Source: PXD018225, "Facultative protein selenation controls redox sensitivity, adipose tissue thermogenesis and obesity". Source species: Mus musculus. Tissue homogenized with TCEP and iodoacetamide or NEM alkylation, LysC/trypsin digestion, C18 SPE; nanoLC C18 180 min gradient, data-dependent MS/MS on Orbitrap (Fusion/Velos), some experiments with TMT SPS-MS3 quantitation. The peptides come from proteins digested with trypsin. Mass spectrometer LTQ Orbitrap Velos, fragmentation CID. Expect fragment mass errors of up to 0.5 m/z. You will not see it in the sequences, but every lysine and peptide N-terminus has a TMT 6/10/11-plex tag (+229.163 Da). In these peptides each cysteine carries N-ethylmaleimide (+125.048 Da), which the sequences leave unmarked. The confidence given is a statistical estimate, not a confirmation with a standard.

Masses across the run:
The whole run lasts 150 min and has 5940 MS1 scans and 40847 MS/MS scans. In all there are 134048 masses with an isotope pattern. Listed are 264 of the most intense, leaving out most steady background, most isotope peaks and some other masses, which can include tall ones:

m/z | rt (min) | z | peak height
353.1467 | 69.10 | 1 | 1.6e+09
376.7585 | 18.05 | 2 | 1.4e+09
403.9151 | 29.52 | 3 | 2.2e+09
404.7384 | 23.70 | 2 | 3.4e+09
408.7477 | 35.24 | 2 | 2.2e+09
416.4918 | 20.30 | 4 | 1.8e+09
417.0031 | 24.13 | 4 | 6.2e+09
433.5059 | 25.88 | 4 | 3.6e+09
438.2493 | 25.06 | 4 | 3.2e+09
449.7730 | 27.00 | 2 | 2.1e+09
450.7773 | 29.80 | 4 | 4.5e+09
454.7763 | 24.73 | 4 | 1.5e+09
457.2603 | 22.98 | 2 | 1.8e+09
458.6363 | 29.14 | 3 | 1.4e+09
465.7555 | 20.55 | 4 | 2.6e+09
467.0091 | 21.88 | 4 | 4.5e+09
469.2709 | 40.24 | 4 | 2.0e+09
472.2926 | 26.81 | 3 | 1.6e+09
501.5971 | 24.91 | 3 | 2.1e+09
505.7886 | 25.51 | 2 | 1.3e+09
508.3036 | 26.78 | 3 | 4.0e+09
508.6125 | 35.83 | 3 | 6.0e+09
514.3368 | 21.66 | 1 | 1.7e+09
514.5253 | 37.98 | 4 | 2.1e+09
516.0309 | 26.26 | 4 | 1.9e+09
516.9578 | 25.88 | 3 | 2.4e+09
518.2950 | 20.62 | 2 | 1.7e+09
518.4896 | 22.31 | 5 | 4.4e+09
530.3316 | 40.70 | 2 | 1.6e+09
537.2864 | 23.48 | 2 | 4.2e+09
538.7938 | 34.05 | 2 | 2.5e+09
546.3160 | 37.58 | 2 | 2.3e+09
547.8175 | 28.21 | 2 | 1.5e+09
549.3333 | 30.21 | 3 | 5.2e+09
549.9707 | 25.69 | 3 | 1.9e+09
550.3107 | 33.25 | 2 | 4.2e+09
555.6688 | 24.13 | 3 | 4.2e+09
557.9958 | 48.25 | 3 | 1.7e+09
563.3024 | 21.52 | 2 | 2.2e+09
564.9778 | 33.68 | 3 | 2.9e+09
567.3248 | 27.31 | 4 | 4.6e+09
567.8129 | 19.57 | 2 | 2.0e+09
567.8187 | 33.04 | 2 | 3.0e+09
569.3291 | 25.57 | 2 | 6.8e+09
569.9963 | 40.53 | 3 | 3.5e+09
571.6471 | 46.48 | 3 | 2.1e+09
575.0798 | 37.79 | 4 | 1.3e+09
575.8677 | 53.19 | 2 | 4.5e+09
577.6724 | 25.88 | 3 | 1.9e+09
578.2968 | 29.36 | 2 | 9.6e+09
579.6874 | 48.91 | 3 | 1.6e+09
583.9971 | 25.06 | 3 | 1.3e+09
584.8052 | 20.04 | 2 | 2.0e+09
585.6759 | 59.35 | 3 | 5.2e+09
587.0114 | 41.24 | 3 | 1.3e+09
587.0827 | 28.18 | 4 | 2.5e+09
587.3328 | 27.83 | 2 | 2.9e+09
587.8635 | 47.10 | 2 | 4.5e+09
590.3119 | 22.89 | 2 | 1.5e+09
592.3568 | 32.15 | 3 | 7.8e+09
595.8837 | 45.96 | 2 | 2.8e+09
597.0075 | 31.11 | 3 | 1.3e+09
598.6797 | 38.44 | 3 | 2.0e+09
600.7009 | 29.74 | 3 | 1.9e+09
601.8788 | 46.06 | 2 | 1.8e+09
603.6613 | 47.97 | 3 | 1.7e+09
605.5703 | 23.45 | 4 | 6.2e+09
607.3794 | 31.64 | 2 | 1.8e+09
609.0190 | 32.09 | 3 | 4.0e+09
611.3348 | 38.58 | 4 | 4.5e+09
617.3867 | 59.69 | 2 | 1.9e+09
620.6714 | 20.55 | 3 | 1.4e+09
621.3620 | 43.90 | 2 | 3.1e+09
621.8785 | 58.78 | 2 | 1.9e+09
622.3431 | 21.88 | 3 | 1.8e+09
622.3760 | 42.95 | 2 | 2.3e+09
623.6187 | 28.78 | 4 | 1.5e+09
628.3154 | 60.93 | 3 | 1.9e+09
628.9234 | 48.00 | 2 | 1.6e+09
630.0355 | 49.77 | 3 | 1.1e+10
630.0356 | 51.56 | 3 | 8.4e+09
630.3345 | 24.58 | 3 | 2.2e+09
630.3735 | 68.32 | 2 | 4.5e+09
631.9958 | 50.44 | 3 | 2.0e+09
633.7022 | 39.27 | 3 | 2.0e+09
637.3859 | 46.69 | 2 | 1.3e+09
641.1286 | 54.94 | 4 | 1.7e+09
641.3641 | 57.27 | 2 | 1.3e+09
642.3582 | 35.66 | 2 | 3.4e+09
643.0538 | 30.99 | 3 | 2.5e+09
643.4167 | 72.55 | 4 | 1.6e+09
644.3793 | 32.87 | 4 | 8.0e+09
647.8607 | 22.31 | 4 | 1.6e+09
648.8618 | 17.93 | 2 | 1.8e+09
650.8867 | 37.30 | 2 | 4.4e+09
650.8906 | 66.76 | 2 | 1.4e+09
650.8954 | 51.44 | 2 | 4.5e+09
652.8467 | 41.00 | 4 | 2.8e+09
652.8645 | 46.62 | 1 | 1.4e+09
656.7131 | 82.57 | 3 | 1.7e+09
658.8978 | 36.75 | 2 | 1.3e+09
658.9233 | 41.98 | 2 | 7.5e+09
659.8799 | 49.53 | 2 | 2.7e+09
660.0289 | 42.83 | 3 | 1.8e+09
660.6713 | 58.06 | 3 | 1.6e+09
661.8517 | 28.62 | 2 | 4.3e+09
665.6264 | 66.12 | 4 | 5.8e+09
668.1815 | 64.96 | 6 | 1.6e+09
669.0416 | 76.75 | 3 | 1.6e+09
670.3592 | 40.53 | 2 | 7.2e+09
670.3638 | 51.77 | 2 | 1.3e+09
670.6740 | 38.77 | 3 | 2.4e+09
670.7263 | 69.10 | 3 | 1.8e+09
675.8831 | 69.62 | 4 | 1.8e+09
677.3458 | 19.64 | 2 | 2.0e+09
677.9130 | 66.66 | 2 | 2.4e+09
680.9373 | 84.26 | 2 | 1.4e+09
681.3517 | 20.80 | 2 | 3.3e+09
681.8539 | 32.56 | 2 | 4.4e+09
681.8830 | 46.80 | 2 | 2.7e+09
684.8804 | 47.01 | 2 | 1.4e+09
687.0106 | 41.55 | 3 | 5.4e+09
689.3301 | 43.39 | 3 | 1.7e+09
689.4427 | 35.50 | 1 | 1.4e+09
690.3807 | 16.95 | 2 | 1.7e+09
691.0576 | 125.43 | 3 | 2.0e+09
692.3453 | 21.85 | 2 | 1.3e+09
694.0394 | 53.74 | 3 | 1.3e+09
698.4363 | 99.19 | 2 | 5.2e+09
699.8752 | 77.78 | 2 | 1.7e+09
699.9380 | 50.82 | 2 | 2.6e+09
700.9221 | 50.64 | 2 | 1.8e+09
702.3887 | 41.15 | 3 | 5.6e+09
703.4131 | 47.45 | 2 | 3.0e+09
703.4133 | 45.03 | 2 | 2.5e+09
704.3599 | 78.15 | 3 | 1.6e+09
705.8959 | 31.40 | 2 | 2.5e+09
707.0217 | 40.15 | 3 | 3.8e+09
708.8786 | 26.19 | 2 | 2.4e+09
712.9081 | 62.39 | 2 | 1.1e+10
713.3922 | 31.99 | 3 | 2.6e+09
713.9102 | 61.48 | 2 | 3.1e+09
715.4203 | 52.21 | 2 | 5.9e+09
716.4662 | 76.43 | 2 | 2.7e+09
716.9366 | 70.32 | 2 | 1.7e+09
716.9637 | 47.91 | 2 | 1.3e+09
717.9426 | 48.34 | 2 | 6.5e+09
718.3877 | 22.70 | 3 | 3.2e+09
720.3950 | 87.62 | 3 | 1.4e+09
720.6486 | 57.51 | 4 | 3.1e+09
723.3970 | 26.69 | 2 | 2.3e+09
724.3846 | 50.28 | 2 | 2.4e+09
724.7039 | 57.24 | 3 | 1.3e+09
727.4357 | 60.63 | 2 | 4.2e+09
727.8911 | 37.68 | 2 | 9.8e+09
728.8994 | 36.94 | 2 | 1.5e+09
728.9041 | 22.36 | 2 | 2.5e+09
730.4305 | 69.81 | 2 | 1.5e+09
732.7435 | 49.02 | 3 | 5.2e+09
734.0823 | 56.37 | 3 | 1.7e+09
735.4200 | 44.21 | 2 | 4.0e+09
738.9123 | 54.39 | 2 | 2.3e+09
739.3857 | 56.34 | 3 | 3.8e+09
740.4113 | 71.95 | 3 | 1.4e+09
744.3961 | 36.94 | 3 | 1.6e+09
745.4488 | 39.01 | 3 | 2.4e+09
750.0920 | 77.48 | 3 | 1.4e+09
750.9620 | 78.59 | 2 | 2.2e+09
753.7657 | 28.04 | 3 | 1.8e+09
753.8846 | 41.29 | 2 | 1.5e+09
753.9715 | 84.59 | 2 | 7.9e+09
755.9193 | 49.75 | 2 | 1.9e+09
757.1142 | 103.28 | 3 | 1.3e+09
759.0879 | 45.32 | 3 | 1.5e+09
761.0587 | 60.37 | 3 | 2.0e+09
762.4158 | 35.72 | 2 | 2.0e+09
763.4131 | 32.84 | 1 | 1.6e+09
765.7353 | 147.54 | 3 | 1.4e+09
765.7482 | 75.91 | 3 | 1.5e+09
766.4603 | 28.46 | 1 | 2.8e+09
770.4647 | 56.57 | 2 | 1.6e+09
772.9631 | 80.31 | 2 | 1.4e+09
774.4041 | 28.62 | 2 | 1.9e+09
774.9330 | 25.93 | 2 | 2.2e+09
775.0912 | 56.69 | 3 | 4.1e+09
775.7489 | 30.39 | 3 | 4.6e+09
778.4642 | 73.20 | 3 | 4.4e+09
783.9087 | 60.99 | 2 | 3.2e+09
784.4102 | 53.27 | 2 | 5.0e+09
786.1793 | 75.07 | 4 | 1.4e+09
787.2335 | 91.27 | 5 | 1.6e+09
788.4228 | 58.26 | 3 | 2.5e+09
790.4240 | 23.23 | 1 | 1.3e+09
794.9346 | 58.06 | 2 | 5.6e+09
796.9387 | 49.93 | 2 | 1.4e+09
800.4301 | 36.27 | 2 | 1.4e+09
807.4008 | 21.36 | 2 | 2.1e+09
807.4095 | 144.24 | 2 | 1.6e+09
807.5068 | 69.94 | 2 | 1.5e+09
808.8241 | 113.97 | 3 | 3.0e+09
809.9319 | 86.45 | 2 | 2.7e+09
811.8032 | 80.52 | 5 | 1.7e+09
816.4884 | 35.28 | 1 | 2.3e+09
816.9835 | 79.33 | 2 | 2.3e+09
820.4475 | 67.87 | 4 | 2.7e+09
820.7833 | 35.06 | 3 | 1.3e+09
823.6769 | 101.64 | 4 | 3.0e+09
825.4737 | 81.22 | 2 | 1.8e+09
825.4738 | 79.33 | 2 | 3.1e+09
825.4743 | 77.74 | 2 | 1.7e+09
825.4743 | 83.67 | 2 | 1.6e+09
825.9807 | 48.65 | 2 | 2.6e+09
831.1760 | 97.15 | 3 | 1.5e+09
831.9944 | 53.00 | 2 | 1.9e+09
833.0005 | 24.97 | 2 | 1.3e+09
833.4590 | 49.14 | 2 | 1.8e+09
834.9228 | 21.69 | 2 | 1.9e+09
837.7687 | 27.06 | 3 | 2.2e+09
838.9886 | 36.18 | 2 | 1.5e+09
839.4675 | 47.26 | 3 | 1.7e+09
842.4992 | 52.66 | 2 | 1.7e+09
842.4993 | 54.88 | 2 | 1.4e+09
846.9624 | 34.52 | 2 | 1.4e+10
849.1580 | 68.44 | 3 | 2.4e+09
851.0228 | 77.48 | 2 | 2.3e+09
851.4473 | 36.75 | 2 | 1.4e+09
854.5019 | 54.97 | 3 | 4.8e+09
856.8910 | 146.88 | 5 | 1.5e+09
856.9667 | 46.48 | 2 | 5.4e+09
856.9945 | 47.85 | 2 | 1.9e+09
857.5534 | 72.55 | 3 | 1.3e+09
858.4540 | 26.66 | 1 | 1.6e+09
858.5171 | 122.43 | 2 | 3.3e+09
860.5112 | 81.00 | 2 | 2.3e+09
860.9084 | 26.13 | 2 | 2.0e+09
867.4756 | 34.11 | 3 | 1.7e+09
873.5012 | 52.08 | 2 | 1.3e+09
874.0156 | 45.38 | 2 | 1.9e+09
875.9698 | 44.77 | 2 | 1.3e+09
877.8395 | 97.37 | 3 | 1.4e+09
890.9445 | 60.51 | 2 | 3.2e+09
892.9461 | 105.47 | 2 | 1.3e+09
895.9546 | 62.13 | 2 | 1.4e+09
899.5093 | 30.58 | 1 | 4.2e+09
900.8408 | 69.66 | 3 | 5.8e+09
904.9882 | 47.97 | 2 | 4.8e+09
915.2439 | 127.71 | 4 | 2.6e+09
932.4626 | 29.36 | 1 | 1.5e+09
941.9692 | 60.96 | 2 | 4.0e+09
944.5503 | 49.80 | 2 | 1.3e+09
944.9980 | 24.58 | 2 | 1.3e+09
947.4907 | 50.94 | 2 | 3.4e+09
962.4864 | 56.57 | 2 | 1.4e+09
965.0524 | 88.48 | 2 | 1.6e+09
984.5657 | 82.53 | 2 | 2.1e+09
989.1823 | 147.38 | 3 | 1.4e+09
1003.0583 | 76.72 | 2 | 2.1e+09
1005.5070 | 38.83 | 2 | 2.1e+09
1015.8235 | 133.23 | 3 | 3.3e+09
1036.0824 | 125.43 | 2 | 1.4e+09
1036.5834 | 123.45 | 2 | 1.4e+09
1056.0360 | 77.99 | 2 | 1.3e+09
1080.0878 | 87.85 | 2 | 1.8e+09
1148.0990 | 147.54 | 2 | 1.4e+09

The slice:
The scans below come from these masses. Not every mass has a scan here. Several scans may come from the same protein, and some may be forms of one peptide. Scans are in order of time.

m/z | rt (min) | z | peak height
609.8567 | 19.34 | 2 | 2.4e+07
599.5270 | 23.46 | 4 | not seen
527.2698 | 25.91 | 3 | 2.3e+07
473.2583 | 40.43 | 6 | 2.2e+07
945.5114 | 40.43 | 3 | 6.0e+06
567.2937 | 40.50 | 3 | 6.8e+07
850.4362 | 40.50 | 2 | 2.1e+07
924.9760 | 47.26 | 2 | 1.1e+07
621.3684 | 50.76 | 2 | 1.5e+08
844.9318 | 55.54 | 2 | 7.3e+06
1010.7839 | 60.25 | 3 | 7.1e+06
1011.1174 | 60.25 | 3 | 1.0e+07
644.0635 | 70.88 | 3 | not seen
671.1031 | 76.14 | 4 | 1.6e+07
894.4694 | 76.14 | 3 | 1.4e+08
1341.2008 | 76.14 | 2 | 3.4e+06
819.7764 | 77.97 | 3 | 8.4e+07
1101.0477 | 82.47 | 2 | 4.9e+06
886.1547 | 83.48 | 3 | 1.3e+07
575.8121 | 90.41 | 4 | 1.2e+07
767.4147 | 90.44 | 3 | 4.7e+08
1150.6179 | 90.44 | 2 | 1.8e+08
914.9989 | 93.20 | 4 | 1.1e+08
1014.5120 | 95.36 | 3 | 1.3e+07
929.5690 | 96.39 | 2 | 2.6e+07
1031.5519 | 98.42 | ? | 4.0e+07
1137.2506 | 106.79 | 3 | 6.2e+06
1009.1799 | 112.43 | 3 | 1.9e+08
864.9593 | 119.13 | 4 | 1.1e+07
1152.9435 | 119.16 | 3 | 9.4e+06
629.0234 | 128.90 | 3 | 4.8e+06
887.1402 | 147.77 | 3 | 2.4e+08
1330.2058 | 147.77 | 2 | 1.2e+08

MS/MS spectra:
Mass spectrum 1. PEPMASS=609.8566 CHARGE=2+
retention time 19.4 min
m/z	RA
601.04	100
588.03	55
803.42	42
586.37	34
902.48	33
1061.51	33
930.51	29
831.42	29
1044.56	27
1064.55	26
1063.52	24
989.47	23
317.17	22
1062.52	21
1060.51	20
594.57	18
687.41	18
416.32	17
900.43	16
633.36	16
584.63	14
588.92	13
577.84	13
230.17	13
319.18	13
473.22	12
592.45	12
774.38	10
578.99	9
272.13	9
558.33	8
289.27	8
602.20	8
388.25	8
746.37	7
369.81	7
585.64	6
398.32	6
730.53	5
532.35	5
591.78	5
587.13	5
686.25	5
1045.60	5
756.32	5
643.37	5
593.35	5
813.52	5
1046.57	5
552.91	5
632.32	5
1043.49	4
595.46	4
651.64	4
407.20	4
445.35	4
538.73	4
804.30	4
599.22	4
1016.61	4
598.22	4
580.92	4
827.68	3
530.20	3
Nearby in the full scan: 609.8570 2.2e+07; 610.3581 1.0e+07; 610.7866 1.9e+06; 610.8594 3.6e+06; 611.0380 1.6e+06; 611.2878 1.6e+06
Hits:
1. SVGLTSGVNR, probability 0.99
From: Peroxisomal membrane protein 11A (Pex11a, Q9Z211)
Assigned peaks:
ion	m/z
y2-NH3	272.13
a1 or y2	289.27
b1	317.17
b2-H2O	398.32
b2	416.32
b3	473.22
y5	532.35
a4	558.33
b4	586.37
precursor-H2O++	601.04
y6	633.36
b5	687.41
y7	746.37
b6	774.38
y8	803.42
y8 M+1	804.30
b7-H2O	813.52
b7	831.42
y9	902.48
b8	930.51
a9	1016.61
b9	1044.56
b9 M+1	1045.60

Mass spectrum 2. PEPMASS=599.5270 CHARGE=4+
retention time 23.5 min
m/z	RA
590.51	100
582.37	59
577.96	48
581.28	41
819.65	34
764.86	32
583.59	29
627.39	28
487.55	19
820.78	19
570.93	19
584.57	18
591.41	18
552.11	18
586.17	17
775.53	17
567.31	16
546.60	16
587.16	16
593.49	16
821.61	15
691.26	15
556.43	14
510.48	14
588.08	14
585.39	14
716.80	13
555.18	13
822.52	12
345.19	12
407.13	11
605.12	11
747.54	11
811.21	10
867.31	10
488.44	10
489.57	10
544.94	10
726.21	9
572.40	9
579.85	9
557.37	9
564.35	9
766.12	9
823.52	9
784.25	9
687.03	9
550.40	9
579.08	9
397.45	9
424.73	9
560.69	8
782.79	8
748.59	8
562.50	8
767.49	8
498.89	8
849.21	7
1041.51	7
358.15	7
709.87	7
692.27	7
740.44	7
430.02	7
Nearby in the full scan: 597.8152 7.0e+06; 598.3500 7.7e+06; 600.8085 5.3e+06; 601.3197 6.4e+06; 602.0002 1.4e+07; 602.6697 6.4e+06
Hits: unidentified

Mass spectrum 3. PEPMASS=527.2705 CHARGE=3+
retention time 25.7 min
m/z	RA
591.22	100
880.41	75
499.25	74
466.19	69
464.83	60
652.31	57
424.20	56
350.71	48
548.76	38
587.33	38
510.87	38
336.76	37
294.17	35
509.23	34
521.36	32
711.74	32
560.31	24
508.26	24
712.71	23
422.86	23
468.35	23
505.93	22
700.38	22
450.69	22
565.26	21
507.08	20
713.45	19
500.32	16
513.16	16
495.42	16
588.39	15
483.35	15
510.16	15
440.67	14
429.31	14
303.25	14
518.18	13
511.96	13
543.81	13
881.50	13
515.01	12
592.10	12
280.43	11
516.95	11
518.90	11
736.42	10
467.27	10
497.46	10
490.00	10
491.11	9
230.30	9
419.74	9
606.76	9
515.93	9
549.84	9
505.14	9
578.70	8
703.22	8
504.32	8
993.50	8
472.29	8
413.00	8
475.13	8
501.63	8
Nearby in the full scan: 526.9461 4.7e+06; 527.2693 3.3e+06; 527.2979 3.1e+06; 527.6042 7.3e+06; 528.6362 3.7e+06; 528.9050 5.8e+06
Hits:
1. GHYLCSVYGAR, probability 0.99
From: Dehydrogenase/reductase SDR family member 1 (Dhrs1, Q99L04)
Assigned peaks:
ion	m/z
b3++	294.17
y3	303.25
b4++	350.71
b2	424.20
y7++	440.67
b5++	464.83
y4	466.19
y4 M+1	467.27
y8++	497.46
b6-H2O++	499.25
b6++	508.26
precursor-H2O+++	521.36
b7-H2O++	548.76
y5	565.26
y9++	578.70
b3	587.33
b3 M+1	588.39
y6	652.31
b4	700.38
b10++	703.22
y7	880.41
y7 M+1	881.50
y8	993.50

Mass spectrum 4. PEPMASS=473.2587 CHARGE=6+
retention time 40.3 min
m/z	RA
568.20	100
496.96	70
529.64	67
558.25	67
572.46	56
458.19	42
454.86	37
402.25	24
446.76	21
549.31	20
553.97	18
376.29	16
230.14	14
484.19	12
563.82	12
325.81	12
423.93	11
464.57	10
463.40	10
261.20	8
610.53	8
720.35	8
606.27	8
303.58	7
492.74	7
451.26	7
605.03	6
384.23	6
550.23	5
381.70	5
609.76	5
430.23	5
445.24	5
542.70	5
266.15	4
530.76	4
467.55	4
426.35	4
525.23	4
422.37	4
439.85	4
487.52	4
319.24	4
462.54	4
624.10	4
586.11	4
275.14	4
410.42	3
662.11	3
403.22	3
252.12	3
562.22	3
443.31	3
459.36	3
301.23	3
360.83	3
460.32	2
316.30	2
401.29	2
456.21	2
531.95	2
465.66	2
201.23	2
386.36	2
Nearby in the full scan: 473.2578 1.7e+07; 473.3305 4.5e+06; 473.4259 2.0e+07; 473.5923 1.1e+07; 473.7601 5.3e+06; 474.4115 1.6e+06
Hits:
1. ATFGNMNNAVRPVFAHLDHHK, probability 0.85
From: Protein EFR3 homolog A (Efr3a, Q8BG67)
Assigned peaks:
ion	m/z
b1	301.23
y3++	325.81
y1	376.29
b2-H2O	384.23
b2	402.25
b2 M+1	403.22
y11+++	529.64
b3	549.31
b3 M+1	550.23
b4	606.27
b5	720.35

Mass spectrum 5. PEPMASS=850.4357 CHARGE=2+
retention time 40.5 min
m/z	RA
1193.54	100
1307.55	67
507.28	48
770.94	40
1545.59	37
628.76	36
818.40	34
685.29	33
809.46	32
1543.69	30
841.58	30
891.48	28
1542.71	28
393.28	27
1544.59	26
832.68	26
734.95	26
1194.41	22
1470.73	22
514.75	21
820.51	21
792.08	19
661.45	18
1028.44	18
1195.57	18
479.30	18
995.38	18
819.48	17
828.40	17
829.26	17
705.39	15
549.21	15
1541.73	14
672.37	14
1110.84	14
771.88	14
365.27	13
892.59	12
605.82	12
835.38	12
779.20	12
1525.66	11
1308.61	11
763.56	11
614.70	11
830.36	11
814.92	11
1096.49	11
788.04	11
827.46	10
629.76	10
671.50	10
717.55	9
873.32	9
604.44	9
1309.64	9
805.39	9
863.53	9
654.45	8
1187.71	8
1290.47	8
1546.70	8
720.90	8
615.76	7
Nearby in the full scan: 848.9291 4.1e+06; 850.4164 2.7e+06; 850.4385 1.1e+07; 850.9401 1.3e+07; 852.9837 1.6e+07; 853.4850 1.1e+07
Hits:
1. YNPTWHCIVGR, probability 0.99
From: Dynein light chain 2, cytoplasmic (Dynll2, Q9D0M5) (or a close relative)
Assigned peaks:
ion	m/z
a1	365.27
b1	393.28
a2	479.30
b2	507.28
b6++	514.75
b3	604.44
b7++	628.76
y10++	654.45
y5	672.37
b8++	685.29
b4	705.39
b9++	734.95
b10++	763.56
y6	809.46
precursor-H2O++	841.58
b5	891.48
b5 M+1	892.59
y7	995.38
b6	1028.44
y8	1096.49
y9	1193.54
y9 M+1	1194.41
y10-NH3	1290.47
y10	1307.55
y10 M+1	1308.61
b10	1525.66

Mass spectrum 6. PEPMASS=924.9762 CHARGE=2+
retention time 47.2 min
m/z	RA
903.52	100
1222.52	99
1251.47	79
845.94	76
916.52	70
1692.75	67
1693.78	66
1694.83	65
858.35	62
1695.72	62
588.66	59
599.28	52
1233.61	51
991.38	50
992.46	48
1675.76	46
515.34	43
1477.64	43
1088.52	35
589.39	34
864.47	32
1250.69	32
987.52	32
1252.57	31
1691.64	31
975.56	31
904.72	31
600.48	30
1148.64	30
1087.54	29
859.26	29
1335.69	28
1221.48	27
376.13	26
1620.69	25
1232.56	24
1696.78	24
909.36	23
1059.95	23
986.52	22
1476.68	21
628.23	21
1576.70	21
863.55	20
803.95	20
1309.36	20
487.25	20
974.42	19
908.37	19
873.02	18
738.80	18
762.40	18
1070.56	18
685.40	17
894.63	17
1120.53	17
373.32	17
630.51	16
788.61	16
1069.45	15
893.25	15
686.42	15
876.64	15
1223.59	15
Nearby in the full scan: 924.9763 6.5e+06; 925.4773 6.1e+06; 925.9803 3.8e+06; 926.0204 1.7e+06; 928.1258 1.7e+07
Hits:
1. GCLTEQTYPEVVR, probability 0.99
From: Serine/threonine-protein phosphatase 2A 56 kDa regulatory subunit epsilon isoform (Ppp2r5e, Q61151)
Assigned peaks:
ion	m/z
y3	373.32
a2	487.25
b2	515.34
y5	599.28
b3	628.23
y6	762.40
b5	858.35
b5 M+1	859.26
y7	863.55
y8-NH3	974.42
b6	986.52
y8	991.38
b7-H2O	1069.45
b7-NH3	1070.56
b7	1087.54
y9	1120.53
y10	1221.48
b8-H2O	1232.56
b8	1250.69
b10	1476.68

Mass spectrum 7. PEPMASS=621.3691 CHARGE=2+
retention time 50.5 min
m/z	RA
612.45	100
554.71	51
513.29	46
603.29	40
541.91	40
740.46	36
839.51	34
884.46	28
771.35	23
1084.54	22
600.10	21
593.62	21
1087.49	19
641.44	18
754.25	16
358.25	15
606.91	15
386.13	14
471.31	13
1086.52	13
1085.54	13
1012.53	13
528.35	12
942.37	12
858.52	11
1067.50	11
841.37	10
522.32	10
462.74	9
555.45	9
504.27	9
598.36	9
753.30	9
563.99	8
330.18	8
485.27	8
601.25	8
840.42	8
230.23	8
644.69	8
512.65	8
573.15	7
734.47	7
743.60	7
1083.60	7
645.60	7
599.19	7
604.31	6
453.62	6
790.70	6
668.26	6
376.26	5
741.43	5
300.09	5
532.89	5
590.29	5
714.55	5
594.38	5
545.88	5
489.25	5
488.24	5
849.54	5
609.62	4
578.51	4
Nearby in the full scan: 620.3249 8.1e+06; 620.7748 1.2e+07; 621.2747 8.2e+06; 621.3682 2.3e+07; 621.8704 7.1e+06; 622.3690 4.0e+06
Hits:
1. QLGLVVCR, probability 0.99
From: U6 snRNA-associated Sm-like protein LSm7 (Lsm7, Q9CQQ8)
Assigned peaks:
ion	m/z
a1	330.18
b1	358.25
y2-NH3 or y6++	386.13
b2	471.31
y3-NH3	485.27
b3	528.35
y4	601.25
precursor-H2O++	612.45
b4	641.44
b5	740.46
b5 M+1	741.43
y6	771.35
b6	839.51
b6 M+1	840.42
y7	884.46
b7	1067.50

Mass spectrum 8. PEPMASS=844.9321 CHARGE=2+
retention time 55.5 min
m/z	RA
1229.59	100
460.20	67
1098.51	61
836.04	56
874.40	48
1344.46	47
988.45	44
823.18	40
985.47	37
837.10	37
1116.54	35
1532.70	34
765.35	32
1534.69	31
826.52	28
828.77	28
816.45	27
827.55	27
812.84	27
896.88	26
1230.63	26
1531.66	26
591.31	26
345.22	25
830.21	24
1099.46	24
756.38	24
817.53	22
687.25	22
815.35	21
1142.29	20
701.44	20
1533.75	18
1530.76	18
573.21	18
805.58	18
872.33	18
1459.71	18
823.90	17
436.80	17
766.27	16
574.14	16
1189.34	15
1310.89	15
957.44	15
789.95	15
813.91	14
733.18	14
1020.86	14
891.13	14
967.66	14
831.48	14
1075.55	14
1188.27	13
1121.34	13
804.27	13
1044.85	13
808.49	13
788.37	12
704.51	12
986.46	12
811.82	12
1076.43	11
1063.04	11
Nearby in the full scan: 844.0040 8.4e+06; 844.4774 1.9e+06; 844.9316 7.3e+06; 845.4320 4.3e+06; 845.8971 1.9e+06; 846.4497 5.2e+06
Hits:
1. DDLQNGLLSTCR, probability 0.99
From: Pleckstrin homology domain containing, family A member 5 (Plekha5, E9Q6H8)
Assigned peaks:
ion	m/z
b1	345.22
b2	460.20
b3 or y4-H2O	573.21
y4	591.31
y5-NH3	687.25
b4	701.44
b5	815.35
precursor-H2O++	836.04
b6	872.33
y7	874.40
a7	957.44
b7	985.47
b7 M+1	986.46
y8	988.45
b8	1098.51
y9	1116.54
y10	1229.59
y10 M+1	1230.63
y11	1344.46

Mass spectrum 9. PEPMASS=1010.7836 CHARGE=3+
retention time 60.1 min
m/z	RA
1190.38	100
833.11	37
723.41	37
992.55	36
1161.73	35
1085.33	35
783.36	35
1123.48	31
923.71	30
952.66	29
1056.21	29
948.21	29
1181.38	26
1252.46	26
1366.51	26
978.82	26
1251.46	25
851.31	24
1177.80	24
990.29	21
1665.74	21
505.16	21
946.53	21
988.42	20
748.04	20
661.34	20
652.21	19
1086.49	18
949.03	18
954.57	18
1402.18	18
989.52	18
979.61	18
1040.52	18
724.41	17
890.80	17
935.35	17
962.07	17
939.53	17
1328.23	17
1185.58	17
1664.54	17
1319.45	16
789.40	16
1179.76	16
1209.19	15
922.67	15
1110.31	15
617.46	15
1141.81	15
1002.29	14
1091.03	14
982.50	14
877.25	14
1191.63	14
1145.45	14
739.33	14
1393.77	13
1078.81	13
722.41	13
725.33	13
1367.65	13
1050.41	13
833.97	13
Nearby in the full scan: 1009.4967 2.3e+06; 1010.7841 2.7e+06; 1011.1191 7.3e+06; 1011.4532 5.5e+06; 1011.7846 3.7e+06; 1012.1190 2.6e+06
Hits:
1. NADMSEDMQQDAVDCATQAM[Oxidation]EK, probability 0.99
From: Dynein light chain 2, cytoplasmic (Dynll2, Q9D0M5)
Assigned peaks:
ion	m/z
y2	505.16
y3	652.21
b4	661.34
y4	723.41
y4 M+1	724.41
b11++ or b5	748.04
b12++	783.36
b13++	833.11
y5	851.31
b6	877.25
y13++ or b14++	890.80
y6-NH3	935.35
y6	952.66
y14++	954.57
b7	992.55
b8	1123.48
y17++	1141.81
b18-H2O++	1145.45
y18++	1185.58
b19++	1190.38
y8 or b9	1251.46
b21++	1328.23
y9	1366.51
y9 M+1	1367.65
b13	1664.54
b13 M+1	1665.74

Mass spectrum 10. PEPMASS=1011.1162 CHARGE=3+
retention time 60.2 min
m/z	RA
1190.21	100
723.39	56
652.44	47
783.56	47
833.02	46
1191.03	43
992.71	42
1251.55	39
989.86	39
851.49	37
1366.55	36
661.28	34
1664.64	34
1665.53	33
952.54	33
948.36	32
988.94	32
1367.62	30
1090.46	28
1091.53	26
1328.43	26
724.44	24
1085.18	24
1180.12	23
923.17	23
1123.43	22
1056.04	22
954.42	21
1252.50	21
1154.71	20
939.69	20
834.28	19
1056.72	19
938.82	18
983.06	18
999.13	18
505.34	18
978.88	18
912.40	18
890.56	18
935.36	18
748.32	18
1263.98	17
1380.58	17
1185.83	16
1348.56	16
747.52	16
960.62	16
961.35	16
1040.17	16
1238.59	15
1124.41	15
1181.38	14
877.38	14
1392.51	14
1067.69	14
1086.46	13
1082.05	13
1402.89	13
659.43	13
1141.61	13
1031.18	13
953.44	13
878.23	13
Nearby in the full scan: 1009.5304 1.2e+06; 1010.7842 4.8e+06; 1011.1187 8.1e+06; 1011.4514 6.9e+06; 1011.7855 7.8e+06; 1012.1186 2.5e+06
Hits:
1. NADMSEDMQQDAVDCATQAM[Oxidation]EK as its M+1 isotope, probability 0.98
From: Dynein light chain 2, cytoplasmic (Dynll2, Q9D0M5)
Assigned peaks:
ion	m/z
y2	505.34
y3	652.44
b4	661.28
y4	723.39
y4 M+1	724.44
b5	748.32
b12++	783.56
b13++	833.02
y5	851.49
b6	877.38
y13++ or b14++	890.56
y6	952.54
y6 M+1	953.44
y14++	954.42
b16-H2O++	1031.18
b16++	1040.17
b17++	1090.46
b8	1123.43
b8 M+1	1124.41
b18++	1154.71
y18++	1185.83
b19++	1190.21
y8 or b9	1251.55
b20++	1263.98
b21++	1328.43
y9-H2O	1348.56
y9	1366.55
y9 M+1	1367.62
b13	1664.64
b13 M+1	1665.53

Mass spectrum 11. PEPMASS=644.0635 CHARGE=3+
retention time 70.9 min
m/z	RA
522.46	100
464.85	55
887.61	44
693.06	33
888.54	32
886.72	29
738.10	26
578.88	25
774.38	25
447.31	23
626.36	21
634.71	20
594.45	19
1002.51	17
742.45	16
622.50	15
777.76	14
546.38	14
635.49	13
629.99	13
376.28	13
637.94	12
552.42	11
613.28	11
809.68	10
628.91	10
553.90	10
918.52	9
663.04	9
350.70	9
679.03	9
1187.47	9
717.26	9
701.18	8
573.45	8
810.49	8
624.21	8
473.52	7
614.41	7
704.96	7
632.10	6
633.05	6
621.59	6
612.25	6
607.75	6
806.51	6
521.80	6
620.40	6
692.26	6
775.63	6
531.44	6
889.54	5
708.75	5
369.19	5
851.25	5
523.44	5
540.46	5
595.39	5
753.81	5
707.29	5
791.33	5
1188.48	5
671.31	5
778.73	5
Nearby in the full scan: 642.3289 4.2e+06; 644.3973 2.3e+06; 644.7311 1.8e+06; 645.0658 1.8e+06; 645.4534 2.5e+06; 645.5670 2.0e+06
Hits:
1. KILDDICVAK, probability 0.99
From: Lysine--tRNA ligase (Kars1, Q99MN1)
Assigned peaks:
ion	m/z
b2++	350.70
y1	376.28
y2	447.31
b4++	464.85
b5++	522.46
y3	546.38
b6++	578.88
b7++	693.06
b8++	742.45
y4	774.38
y5	887.61
y5 M+1	888.54
y6	1002.51

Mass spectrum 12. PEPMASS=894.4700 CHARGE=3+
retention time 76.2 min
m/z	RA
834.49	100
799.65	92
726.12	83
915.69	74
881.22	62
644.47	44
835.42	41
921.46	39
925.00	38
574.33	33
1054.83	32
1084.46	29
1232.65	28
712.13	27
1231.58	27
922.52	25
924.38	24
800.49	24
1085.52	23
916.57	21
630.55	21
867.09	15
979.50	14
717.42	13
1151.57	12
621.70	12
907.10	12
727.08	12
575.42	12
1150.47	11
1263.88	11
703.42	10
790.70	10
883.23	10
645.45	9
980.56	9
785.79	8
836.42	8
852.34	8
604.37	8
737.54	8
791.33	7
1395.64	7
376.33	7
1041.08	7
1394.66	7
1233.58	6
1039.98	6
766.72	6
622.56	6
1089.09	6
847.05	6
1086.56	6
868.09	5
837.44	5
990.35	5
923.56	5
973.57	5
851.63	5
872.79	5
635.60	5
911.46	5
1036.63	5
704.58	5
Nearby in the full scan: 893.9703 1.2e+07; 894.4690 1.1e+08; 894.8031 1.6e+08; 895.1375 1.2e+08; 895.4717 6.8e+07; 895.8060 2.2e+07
Hits:
1. QFVVFEGNHYFYSPYPTK, probability 0.99
From: Dolichyl-diphosphooligosaccharide--protein glycosyltransferase subunit 1 (Rpn1, Q91YQ5)
Assigned peaks:
ion	m/z
y1	376.33
y3	574.33
y3 M+1	575.42
b3	604.37
b9++	644.47
b4	703.42
b4 M+1	704.58
b10++	726.12
b11++	799.65
y5	834.49
y5 M+1	835.42
y12++	852.34
b12++	881.22
y6	921.46
y6 M+1	922.52
b13++	924.38
b6	979.50
b6 M+1	980.56
b7	1036.63
y15++	1039.98
b15++	1054.83
y7	1084.46
y7 M+1	1085.52
y16++	1089.09
b8	1150.47
y8	1231.58
y9	1394.66
y9 M+1	1395.64

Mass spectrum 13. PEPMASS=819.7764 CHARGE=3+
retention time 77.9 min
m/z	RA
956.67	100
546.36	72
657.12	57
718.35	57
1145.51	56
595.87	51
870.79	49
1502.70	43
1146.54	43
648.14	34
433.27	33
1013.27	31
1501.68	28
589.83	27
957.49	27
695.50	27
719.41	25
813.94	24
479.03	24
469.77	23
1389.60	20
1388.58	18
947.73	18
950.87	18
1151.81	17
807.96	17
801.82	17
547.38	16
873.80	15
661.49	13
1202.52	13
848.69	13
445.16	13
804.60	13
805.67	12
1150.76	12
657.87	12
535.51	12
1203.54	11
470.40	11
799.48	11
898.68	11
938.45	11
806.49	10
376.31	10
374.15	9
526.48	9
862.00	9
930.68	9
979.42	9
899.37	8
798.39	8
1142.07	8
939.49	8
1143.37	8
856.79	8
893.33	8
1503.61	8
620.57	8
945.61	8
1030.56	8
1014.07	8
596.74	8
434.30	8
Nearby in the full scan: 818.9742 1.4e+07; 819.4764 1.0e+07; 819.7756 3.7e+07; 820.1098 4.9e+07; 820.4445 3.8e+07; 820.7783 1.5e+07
Hits: no reliable match

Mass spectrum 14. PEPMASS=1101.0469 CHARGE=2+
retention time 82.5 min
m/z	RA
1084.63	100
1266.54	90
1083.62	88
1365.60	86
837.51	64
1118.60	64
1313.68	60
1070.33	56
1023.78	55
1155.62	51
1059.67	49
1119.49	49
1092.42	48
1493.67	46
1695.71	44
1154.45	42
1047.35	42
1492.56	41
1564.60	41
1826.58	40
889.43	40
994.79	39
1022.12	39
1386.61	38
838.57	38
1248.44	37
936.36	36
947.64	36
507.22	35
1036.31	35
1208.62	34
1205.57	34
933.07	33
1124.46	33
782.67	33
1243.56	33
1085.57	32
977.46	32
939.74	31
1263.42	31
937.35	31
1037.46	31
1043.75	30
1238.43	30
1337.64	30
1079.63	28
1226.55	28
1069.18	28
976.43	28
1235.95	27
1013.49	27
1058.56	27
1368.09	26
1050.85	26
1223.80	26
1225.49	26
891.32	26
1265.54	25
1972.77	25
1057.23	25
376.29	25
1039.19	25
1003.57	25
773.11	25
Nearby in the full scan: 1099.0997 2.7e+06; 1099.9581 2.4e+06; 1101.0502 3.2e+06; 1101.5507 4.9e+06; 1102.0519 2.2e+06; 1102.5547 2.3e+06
Hits:
1. SCTNESAAFVQAMMK, probability 0.99
From: Carnitine O-palmitoyltransferase 1, muscle isoform (Cpt1b, Q924X2)
Assigned peaks:
ion	m/z
y1	376.29
y2	507.22
y5	837.51
y5 M+1	838.57
b5	889.43
y6	936.36
b6	976.43
b7	1047.35
y7	1083.62
precursor-H2O++	1092.42
b8	1118.60
b8 M+1	1119.49
y8	1154.45
y9	1225.49
b9	1265.54
b11	1492.56
b11 M+1	1493.67

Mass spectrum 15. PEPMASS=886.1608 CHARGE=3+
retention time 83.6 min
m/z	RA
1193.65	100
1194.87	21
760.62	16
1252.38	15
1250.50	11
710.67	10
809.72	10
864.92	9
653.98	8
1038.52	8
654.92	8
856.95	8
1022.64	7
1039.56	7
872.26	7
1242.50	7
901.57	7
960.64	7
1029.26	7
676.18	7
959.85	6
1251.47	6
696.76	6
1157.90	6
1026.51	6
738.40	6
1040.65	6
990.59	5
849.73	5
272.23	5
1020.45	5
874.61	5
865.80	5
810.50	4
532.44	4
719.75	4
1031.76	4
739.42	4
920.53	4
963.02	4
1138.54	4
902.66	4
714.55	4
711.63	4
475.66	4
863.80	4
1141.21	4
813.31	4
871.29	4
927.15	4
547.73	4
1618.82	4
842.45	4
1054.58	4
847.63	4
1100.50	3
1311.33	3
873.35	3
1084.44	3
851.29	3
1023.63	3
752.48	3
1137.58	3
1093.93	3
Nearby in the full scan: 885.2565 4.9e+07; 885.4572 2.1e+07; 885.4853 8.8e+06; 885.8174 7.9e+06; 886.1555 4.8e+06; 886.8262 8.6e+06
Hits:
1. NLVEQHIQ[Deamidated]DIVVHYTFNK, probability 0.65
2. NLVEQHIQDIVVHYTFN[Deamidated]K, probability 0.05
The doubt is over which residue is modified.
From: Dolichyl-diphosphooligosaccharide--protein glycosyltransferase subunit 1 (Rpn1, Q91YQ5), if the peptide is right
Assigned peaks (first sequence):
ion	m/z
b10++	710.67
y4	738.40
b11++	760.62
b12++	809.72
y5	901.57
y5 M+1	902.66
y6	1038.52
y16++	1100.50
y7	1137.58
b17++	1141.21
b12	1618.82

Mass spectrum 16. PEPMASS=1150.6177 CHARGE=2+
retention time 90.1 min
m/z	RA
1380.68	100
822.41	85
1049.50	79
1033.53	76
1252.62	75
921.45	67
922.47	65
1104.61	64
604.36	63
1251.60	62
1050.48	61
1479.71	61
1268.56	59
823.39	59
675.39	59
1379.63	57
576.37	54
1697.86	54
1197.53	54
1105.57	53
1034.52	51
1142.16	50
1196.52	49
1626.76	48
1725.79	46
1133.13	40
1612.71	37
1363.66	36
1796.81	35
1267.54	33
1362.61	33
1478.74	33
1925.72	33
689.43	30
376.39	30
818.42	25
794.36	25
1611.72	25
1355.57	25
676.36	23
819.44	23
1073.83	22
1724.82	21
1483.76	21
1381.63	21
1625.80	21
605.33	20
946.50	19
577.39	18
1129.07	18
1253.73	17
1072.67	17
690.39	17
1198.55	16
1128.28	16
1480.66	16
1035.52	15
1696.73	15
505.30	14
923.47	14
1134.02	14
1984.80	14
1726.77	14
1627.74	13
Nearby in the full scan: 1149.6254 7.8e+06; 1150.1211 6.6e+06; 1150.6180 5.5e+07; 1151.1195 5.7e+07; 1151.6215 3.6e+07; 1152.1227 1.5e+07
Hits:
1. STGEAFVQFASQEIAEK, probability 0.99
From: Heterogeneous nuclear ribonucleoprotein H (Hnrnph1, O35737) (or a close relative)
Assigned peaks:
ion	m/z
y1	376.39
y2	505.30
y3	576.37
y3 M+1	577.39
b4	604.36
b4 M+1	605.33
b5	675.39
b5 M+1	676.36
y4	689.43
y4 M+1	690.39
a6	794.36
y5	818.42
b6	822.41
b7	921.45
y6	946.50
y7	1033.53
y7 M+1	1034.52
b8	1049.50
b8 M+1	1050.48
y8	1104.61
y8 M+1	1105.57
b9	1196.52
y9	1251.60
b10	1267.54
y10	1379.63
y11	1478.74
b13	1611.72
y12	1625.80
y13	1696.73
b14	1724.82

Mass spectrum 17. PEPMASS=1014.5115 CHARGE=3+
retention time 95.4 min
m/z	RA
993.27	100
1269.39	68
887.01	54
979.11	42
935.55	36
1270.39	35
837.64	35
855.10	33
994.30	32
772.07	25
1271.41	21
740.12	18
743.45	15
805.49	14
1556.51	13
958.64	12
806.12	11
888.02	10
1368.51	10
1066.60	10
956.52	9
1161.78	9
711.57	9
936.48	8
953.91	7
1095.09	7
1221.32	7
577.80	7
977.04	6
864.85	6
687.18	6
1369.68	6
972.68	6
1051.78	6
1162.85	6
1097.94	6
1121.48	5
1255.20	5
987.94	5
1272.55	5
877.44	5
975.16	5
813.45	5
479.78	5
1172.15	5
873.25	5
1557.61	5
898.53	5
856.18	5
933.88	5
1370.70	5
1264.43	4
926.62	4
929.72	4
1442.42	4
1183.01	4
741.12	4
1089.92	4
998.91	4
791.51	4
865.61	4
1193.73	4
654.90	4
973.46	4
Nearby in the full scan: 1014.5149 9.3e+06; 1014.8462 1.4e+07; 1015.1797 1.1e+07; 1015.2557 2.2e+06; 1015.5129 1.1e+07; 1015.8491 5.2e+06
Hits:
1. EEIKPVM[Oxidation]ALGMVPMCSYQMER, probability 0.99
From: Carnitine O-palmitoyltransferase 1, muscle isoform (Cpt1b, Q924X2)
Assigned peaks:
ion	m/z
b4++	479.78
b9++	743.45
b10++	772.07
y6	813.45
b11++	837.64
b12++	887.01
b13++	935.55
b4	958.64
y9	1269.39
y9 M+1	1270.39
y10	1368.51
y12	1556.51
y12 M+1	1557.61

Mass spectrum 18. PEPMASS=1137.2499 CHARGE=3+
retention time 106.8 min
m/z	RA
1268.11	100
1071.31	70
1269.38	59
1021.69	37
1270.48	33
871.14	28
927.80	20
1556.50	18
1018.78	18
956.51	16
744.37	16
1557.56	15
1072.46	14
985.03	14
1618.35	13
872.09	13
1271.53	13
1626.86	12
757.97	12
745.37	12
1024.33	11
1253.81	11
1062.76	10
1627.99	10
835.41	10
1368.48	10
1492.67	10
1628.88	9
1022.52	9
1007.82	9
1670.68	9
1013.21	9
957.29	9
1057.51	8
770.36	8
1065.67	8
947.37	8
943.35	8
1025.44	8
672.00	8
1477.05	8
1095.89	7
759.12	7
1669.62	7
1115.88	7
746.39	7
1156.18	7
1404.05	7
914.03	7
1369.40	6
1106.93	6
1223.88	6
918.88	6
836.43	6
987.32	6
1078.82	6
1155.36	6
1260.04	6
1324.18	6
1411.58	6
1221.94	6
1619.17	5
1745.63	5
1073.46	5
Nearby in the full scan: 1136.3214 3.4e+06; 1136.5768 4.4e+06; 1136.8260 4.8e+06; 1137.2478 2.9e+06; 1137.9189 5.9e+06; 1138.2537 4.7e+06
Against scan 17, this peptide measures about 368.22 Da heavier. Recurring here: that scan's y9, y10 and y12. Moved by the same mass, divided by the ion's charge: scan 17's b10++ to 956.51 (b13++ here), b11++ to 1021.69 (b14++ here), b12++ to 1071.31 (b15++ here).
Hits:
1. LDREEIKPVMALGMVPMCSYQMER, probability 0.90
From: Carnitine O-palmitoyltransferase 1, muscle isoform (Cpt1b, Q924X2)
Assigned peaks:
ion	m/z
b7++	672.00
y13++ or b10++	835.41
b11++ or y14++	871.14
b13++	956.51
y22+++	985.03
b14++	1021.69
y7-NH3	1024.33
y7-NH3 M+1	1025.44
b15++	1071.31
y8-NH3	1155.36
y9	1269.38
y9 M+1	1270.48
y10	1368.48
y10 M+1	1369.40
y12	1556.50
y12 M+1	1557.56
b23++	1618.35
y13	1669.62
y13 M+1	1670.68

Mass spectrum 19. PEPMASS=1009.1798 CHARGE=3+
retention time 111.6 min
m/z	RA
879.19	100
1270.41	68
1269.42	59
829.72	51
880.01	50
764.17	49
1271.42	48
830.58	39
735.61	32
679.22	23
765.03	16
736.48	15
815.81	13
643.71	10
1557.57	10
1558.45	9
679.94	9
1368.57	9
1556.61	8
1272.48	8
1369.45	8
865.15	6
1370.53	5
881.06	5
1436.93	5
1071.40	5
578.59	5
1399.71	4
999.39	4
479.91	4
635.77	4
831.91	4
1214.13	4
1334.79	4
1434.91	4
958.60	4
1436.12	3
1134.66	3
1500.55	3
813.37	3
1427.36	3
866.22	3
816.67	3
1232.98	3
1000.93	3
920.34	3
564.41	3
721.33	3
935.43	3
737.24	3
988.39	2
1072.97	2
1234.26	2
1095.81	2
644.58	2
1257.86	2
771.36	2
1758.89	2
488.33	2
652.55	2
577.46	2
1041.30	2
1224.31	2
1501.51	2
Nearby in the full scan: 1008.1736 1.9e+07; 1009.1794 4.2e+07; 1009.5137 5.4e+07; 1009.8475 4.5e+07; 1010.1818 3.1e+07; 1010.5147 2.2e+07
Compared with scan 17, the neutral mass is about 16.00 Da lighter. The peaks in common include that scan's b4, b4++, y6, y9, y10 and y12. Shifted by that mass, divided by the ion's charge: scan 17's b9++ to 735.61, b10++ to 764.17, b11++ to 829.72, b12++ to 879.19.
Hits:
1. EEIKPVMALGMVPMCSYQMER, probability 0.99
From: Carnitine O-palmitoyltransferase 1, muscle isoform (Cpt1b, Q924X2)
Assigned peaks:
ion	m/z
b4++	479.91
b2	488.33
b7++	643.71
b8++	679.22
b9++	735.61
b10++	764.17
y6	813.37
b11++	829.72
b12++	879.19
b4	958.60
y7	1041.30
y9	1269.42
y10	1368.57
y10 M+1	1369.45
y12	1556.61
y12 M+1	1557.57

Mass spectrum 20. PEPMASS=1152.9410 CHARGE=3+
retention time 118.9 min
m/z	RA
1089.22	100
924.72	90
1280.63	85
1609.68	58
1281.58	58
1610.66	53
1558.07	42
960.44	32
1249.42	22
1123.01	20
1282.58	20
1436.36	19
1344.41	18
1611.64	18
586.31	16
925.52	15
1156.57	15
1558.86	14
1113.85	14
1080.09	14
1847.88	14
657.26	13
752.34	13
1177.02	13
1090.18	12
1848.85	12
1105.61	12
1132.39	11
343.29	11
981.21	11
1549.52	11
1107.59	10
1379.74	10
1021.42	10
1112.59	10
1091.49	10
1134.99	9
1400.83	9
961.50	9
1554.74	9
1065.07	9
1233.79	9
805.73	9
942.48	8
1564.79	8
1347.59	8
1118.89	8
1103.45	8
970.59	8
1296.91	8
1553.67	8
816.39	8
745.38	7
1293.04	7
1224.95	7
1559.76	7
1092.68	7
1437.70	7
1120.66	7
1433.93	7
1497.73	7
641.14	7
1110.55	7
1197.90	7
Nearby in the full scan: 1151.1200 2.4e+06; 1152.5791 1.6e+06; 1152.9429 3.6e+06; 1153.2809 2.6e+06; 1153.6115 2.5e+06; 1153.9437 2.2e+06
Hits:
1. TLDGEAGSPVGPDALPADGQVPATQLLAGWPAR, probability 0.90
From: Disabled homolog 2-interacting protein (Dab2ip, Q3UHC7)
Assigned peaks:
ion	m/z
y3	343.29
y5	586.31
y6	657.26
b5	745.38
y7-H2O	752.34
b6	816.39
y18++	924.72
b8-H2O	942.48
b8	960.44
b8 M+1	961.50
y19++	981.21
y21-H2O++	1065.07
b21-H2O++	1080.09
b21++	1089.22
y10	1112.59
y22++	1123.01
b10	1156.57
y25++	1249.42
y12	1280.63
y12 M+1	1281.58
y26++	1293.04
b26++	1344.41
y28-H2O++	1347.59
y13	1379.74
b27++	1400.83
b28++	1436.36
y32-H2O++	1554.74
b30++	1558.07
y15	1564.79
b15	1609.68
b15 M+1	1610.66
y18	1847.88
y18 M+1	1848.85

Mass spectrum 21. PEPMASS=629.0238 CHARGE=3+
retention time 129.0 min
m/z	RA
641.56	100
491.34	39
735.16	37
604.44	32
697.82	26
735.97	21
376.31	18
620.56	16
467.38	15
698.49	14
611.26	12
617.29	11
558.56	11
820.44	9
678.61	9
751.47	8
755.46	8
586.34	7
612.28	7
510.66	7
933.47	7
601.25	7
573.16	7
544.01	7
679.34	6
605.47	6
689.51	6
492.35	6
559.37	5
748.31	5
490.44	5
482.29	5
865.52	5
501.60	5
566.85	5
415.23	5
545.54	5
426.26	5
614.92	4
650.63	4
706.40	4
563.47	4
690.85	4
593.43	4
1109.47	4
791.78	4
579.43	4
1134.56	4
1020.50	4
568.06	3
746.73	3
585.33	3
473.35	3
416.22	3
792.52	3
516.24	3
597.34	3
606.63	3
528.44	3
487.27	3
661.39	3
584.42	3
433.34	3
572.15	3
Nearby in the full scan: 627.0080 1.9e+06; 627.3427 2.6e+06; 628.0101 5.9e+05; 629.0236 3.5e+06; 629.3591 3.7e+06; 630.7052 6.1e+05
Hits:
1. N[Deamidated]TLFNLSNFLDK, probability 0.90
From: Phosphatidylinositol-binding clathrin assembly protein (Picalm, Q7M6Y3) (or a close relative)
Assigned peaks:
ion	m/z
y1	376.31
b6++	467.38
y2-H2O	473.35
y2	491.34
y2 M+1	492.35
y3	604.44
y3 M+1	605.47
b9++	641.56
b10++	697.82
b4	706.40
y4	751.47
b11++	755.46
b5	820.44
y5	865.52
b6	933.47
b7	1020.50
b8	1134.56

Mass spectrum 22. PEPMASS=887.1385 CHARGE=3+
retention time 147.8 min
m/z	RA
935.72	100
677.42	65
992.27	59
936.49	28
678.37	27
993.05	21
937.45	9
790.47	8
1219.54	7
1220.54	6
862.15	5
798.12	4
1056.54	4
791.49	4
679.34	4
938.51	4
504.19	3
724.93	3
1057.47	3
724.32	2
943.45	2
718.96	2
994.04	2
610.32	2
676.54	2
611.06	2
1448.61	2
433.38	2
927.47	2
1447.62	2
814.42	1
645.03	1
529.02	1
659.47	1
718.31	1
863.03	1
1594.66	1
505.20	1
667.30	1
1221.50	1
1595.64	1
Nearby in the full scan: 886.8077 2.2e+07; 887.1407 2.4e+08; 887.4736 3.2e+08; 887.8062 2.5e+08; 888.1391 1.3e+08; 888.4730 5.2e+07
Hits:
1. ALADDVELYCFQFLPFGK, probability 0.99
From: Carnitine O-palmitoyltransferase 1, muscle isoform (Cpt1b, Q924X2)
Assigned peaks:
ion	m/z
b9++	610.32
y4	677.42
y4 M+1	678.37
b10++	724.32
y5	790.47
y5 M+1	791.49
b11++	798.12
b6	814.42
b12++	862.15
b13++	935.72
b7	943.45
b14++	992.27
b8	1056.54
b8 M+1	1057.47
b9	1219.54
b9 M+1	1220.54
b10	1447.62
b11	1594.66
b11 M+1	1595.64

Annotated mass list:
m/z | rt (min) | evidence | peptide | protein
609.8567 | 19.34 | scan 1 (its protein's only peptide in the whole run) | SVGLTSGVNR | Pex11a (rests on one peptide)
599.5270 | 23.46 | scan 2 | unlabelled | -
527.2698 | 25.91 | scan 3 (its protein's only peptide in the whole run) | GHYLCSVYGAR | Dhrs1 (rests on one peptide)
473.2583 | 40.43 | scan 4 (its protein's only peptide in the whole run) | ATFGNMNNAVRPVFAHLDHHK | Efr3a (rests on one peptide)
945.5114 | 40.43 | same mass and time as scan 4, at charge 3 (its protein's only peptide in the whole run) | ATFGNMNNAVRPVFAHLDHHK | Efr3a (rests on one peptide)
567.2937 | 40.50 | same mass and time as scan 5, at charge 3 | YNPTWHCIVGR | Dynll2 (or a close relative)
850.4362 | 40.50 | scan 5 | YNPTWHCIVGR | Dynll2 (or a close relative)
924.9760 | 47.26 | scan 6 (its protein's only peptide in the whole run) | GCLTEQTYPEVVR | Ppp2r5e (rests on one peptide)
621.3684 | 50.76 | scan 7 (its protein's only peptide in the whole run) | QLGLVVCR | Lsm7 (rests on one peptide)
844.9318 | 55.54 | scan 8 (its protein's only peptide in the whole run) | DDLQNGLLSTCR | Plekha5 (rests on one peptide)
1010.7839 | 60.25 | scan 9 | NADMSEDMQQDAVDCATQAM[Oxidation]EK | Dynll2
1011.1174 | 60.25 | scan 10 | NADMSEDMQQDAVDCATQAM[Oxidation]EK as its M+1 isotope | Dynll2
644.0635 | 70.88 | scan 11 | KILDDICVAK | Kars1
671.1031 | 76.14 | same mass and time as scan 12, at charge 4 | QFVVFEGNHYFYSPYPTK | Rpn1
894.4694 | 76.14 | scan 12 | QFVVFEGNHYFYSPYPTK | Rpn1
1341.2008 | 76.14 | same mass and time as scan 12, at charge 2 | QFVVFEGNHYFYSPYPTK | Rpn1
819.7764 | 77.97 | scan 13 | unlabelled | -
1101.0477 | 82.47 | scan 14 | SCTNESAAFVQAMMK | Cpt1b
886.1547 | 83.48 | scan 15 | NLVEQHIQ[Deamidated]DIVVHYTFNK (uncertain) | Rpn1, if the peptide is right
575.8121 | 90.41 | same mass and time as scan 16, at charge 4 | STGEAFVQFASQEIAEK | Hnrnph1 (or a close relative)
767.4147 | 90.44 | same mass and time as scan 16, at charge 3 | STGEAFVQFASQEIAEK | Hnrnph1 (or a close relative)
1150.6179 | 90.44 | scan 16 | STGEAFVQFASQEIAEK | Hnrnph1 (or a close relative)
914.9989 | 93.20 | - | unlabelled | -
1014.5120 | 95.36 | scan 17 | EEIKPVM[Oxidation]ALGMVPMCSYQMER | Cpt1b
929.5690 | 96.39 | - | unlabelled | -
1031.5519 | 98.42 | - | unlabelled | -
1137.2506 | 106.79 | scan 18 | LDREEIKPVMALGMVPMCSYQMER | Cpt1b
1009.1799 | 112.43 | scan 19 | EEIKPVMALGMVPMCSYQMER | Cpt1b
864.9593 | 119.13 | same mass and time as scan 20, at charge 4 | TLDGEAGSPVGPDALPADGQVPATQLLAGWPAR | Dab2ip
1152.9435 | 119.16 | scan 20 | TLDGEAGSPVGPDALPADGQVPATQLLAGWPAR | Dab2ip
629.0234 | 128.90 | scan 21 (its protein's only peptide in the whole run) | N[Deamidated]TLFNLSNFLDK | Picalm (or a close relative) (rests on one peptide)
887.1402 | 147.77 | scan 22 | ALADDVELYCFQFLPFGK | Cpt1b
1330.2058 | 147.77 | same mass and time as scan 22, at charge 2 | ALADDVELYCFQFLPFGK | Cpt1b

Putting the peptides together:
- Scans 5, 9 and 10: 2 peptides of Dynein light chain 2, cytoplasmic (Dynll2, Q9D0M5). These scans cover residues 10-31 and 50-60 of its 89 residues. 1 of the peptides could also come from a close relative.
- Scans 14, 17, 18, 19 and 22: 4 peptides of Carnitine O-palmitoyltransferase 1, muscle isoform (Cpt1b, Q924X2). These scans cover residues 288-311, 539-556 and 607-621 of its 772 residues.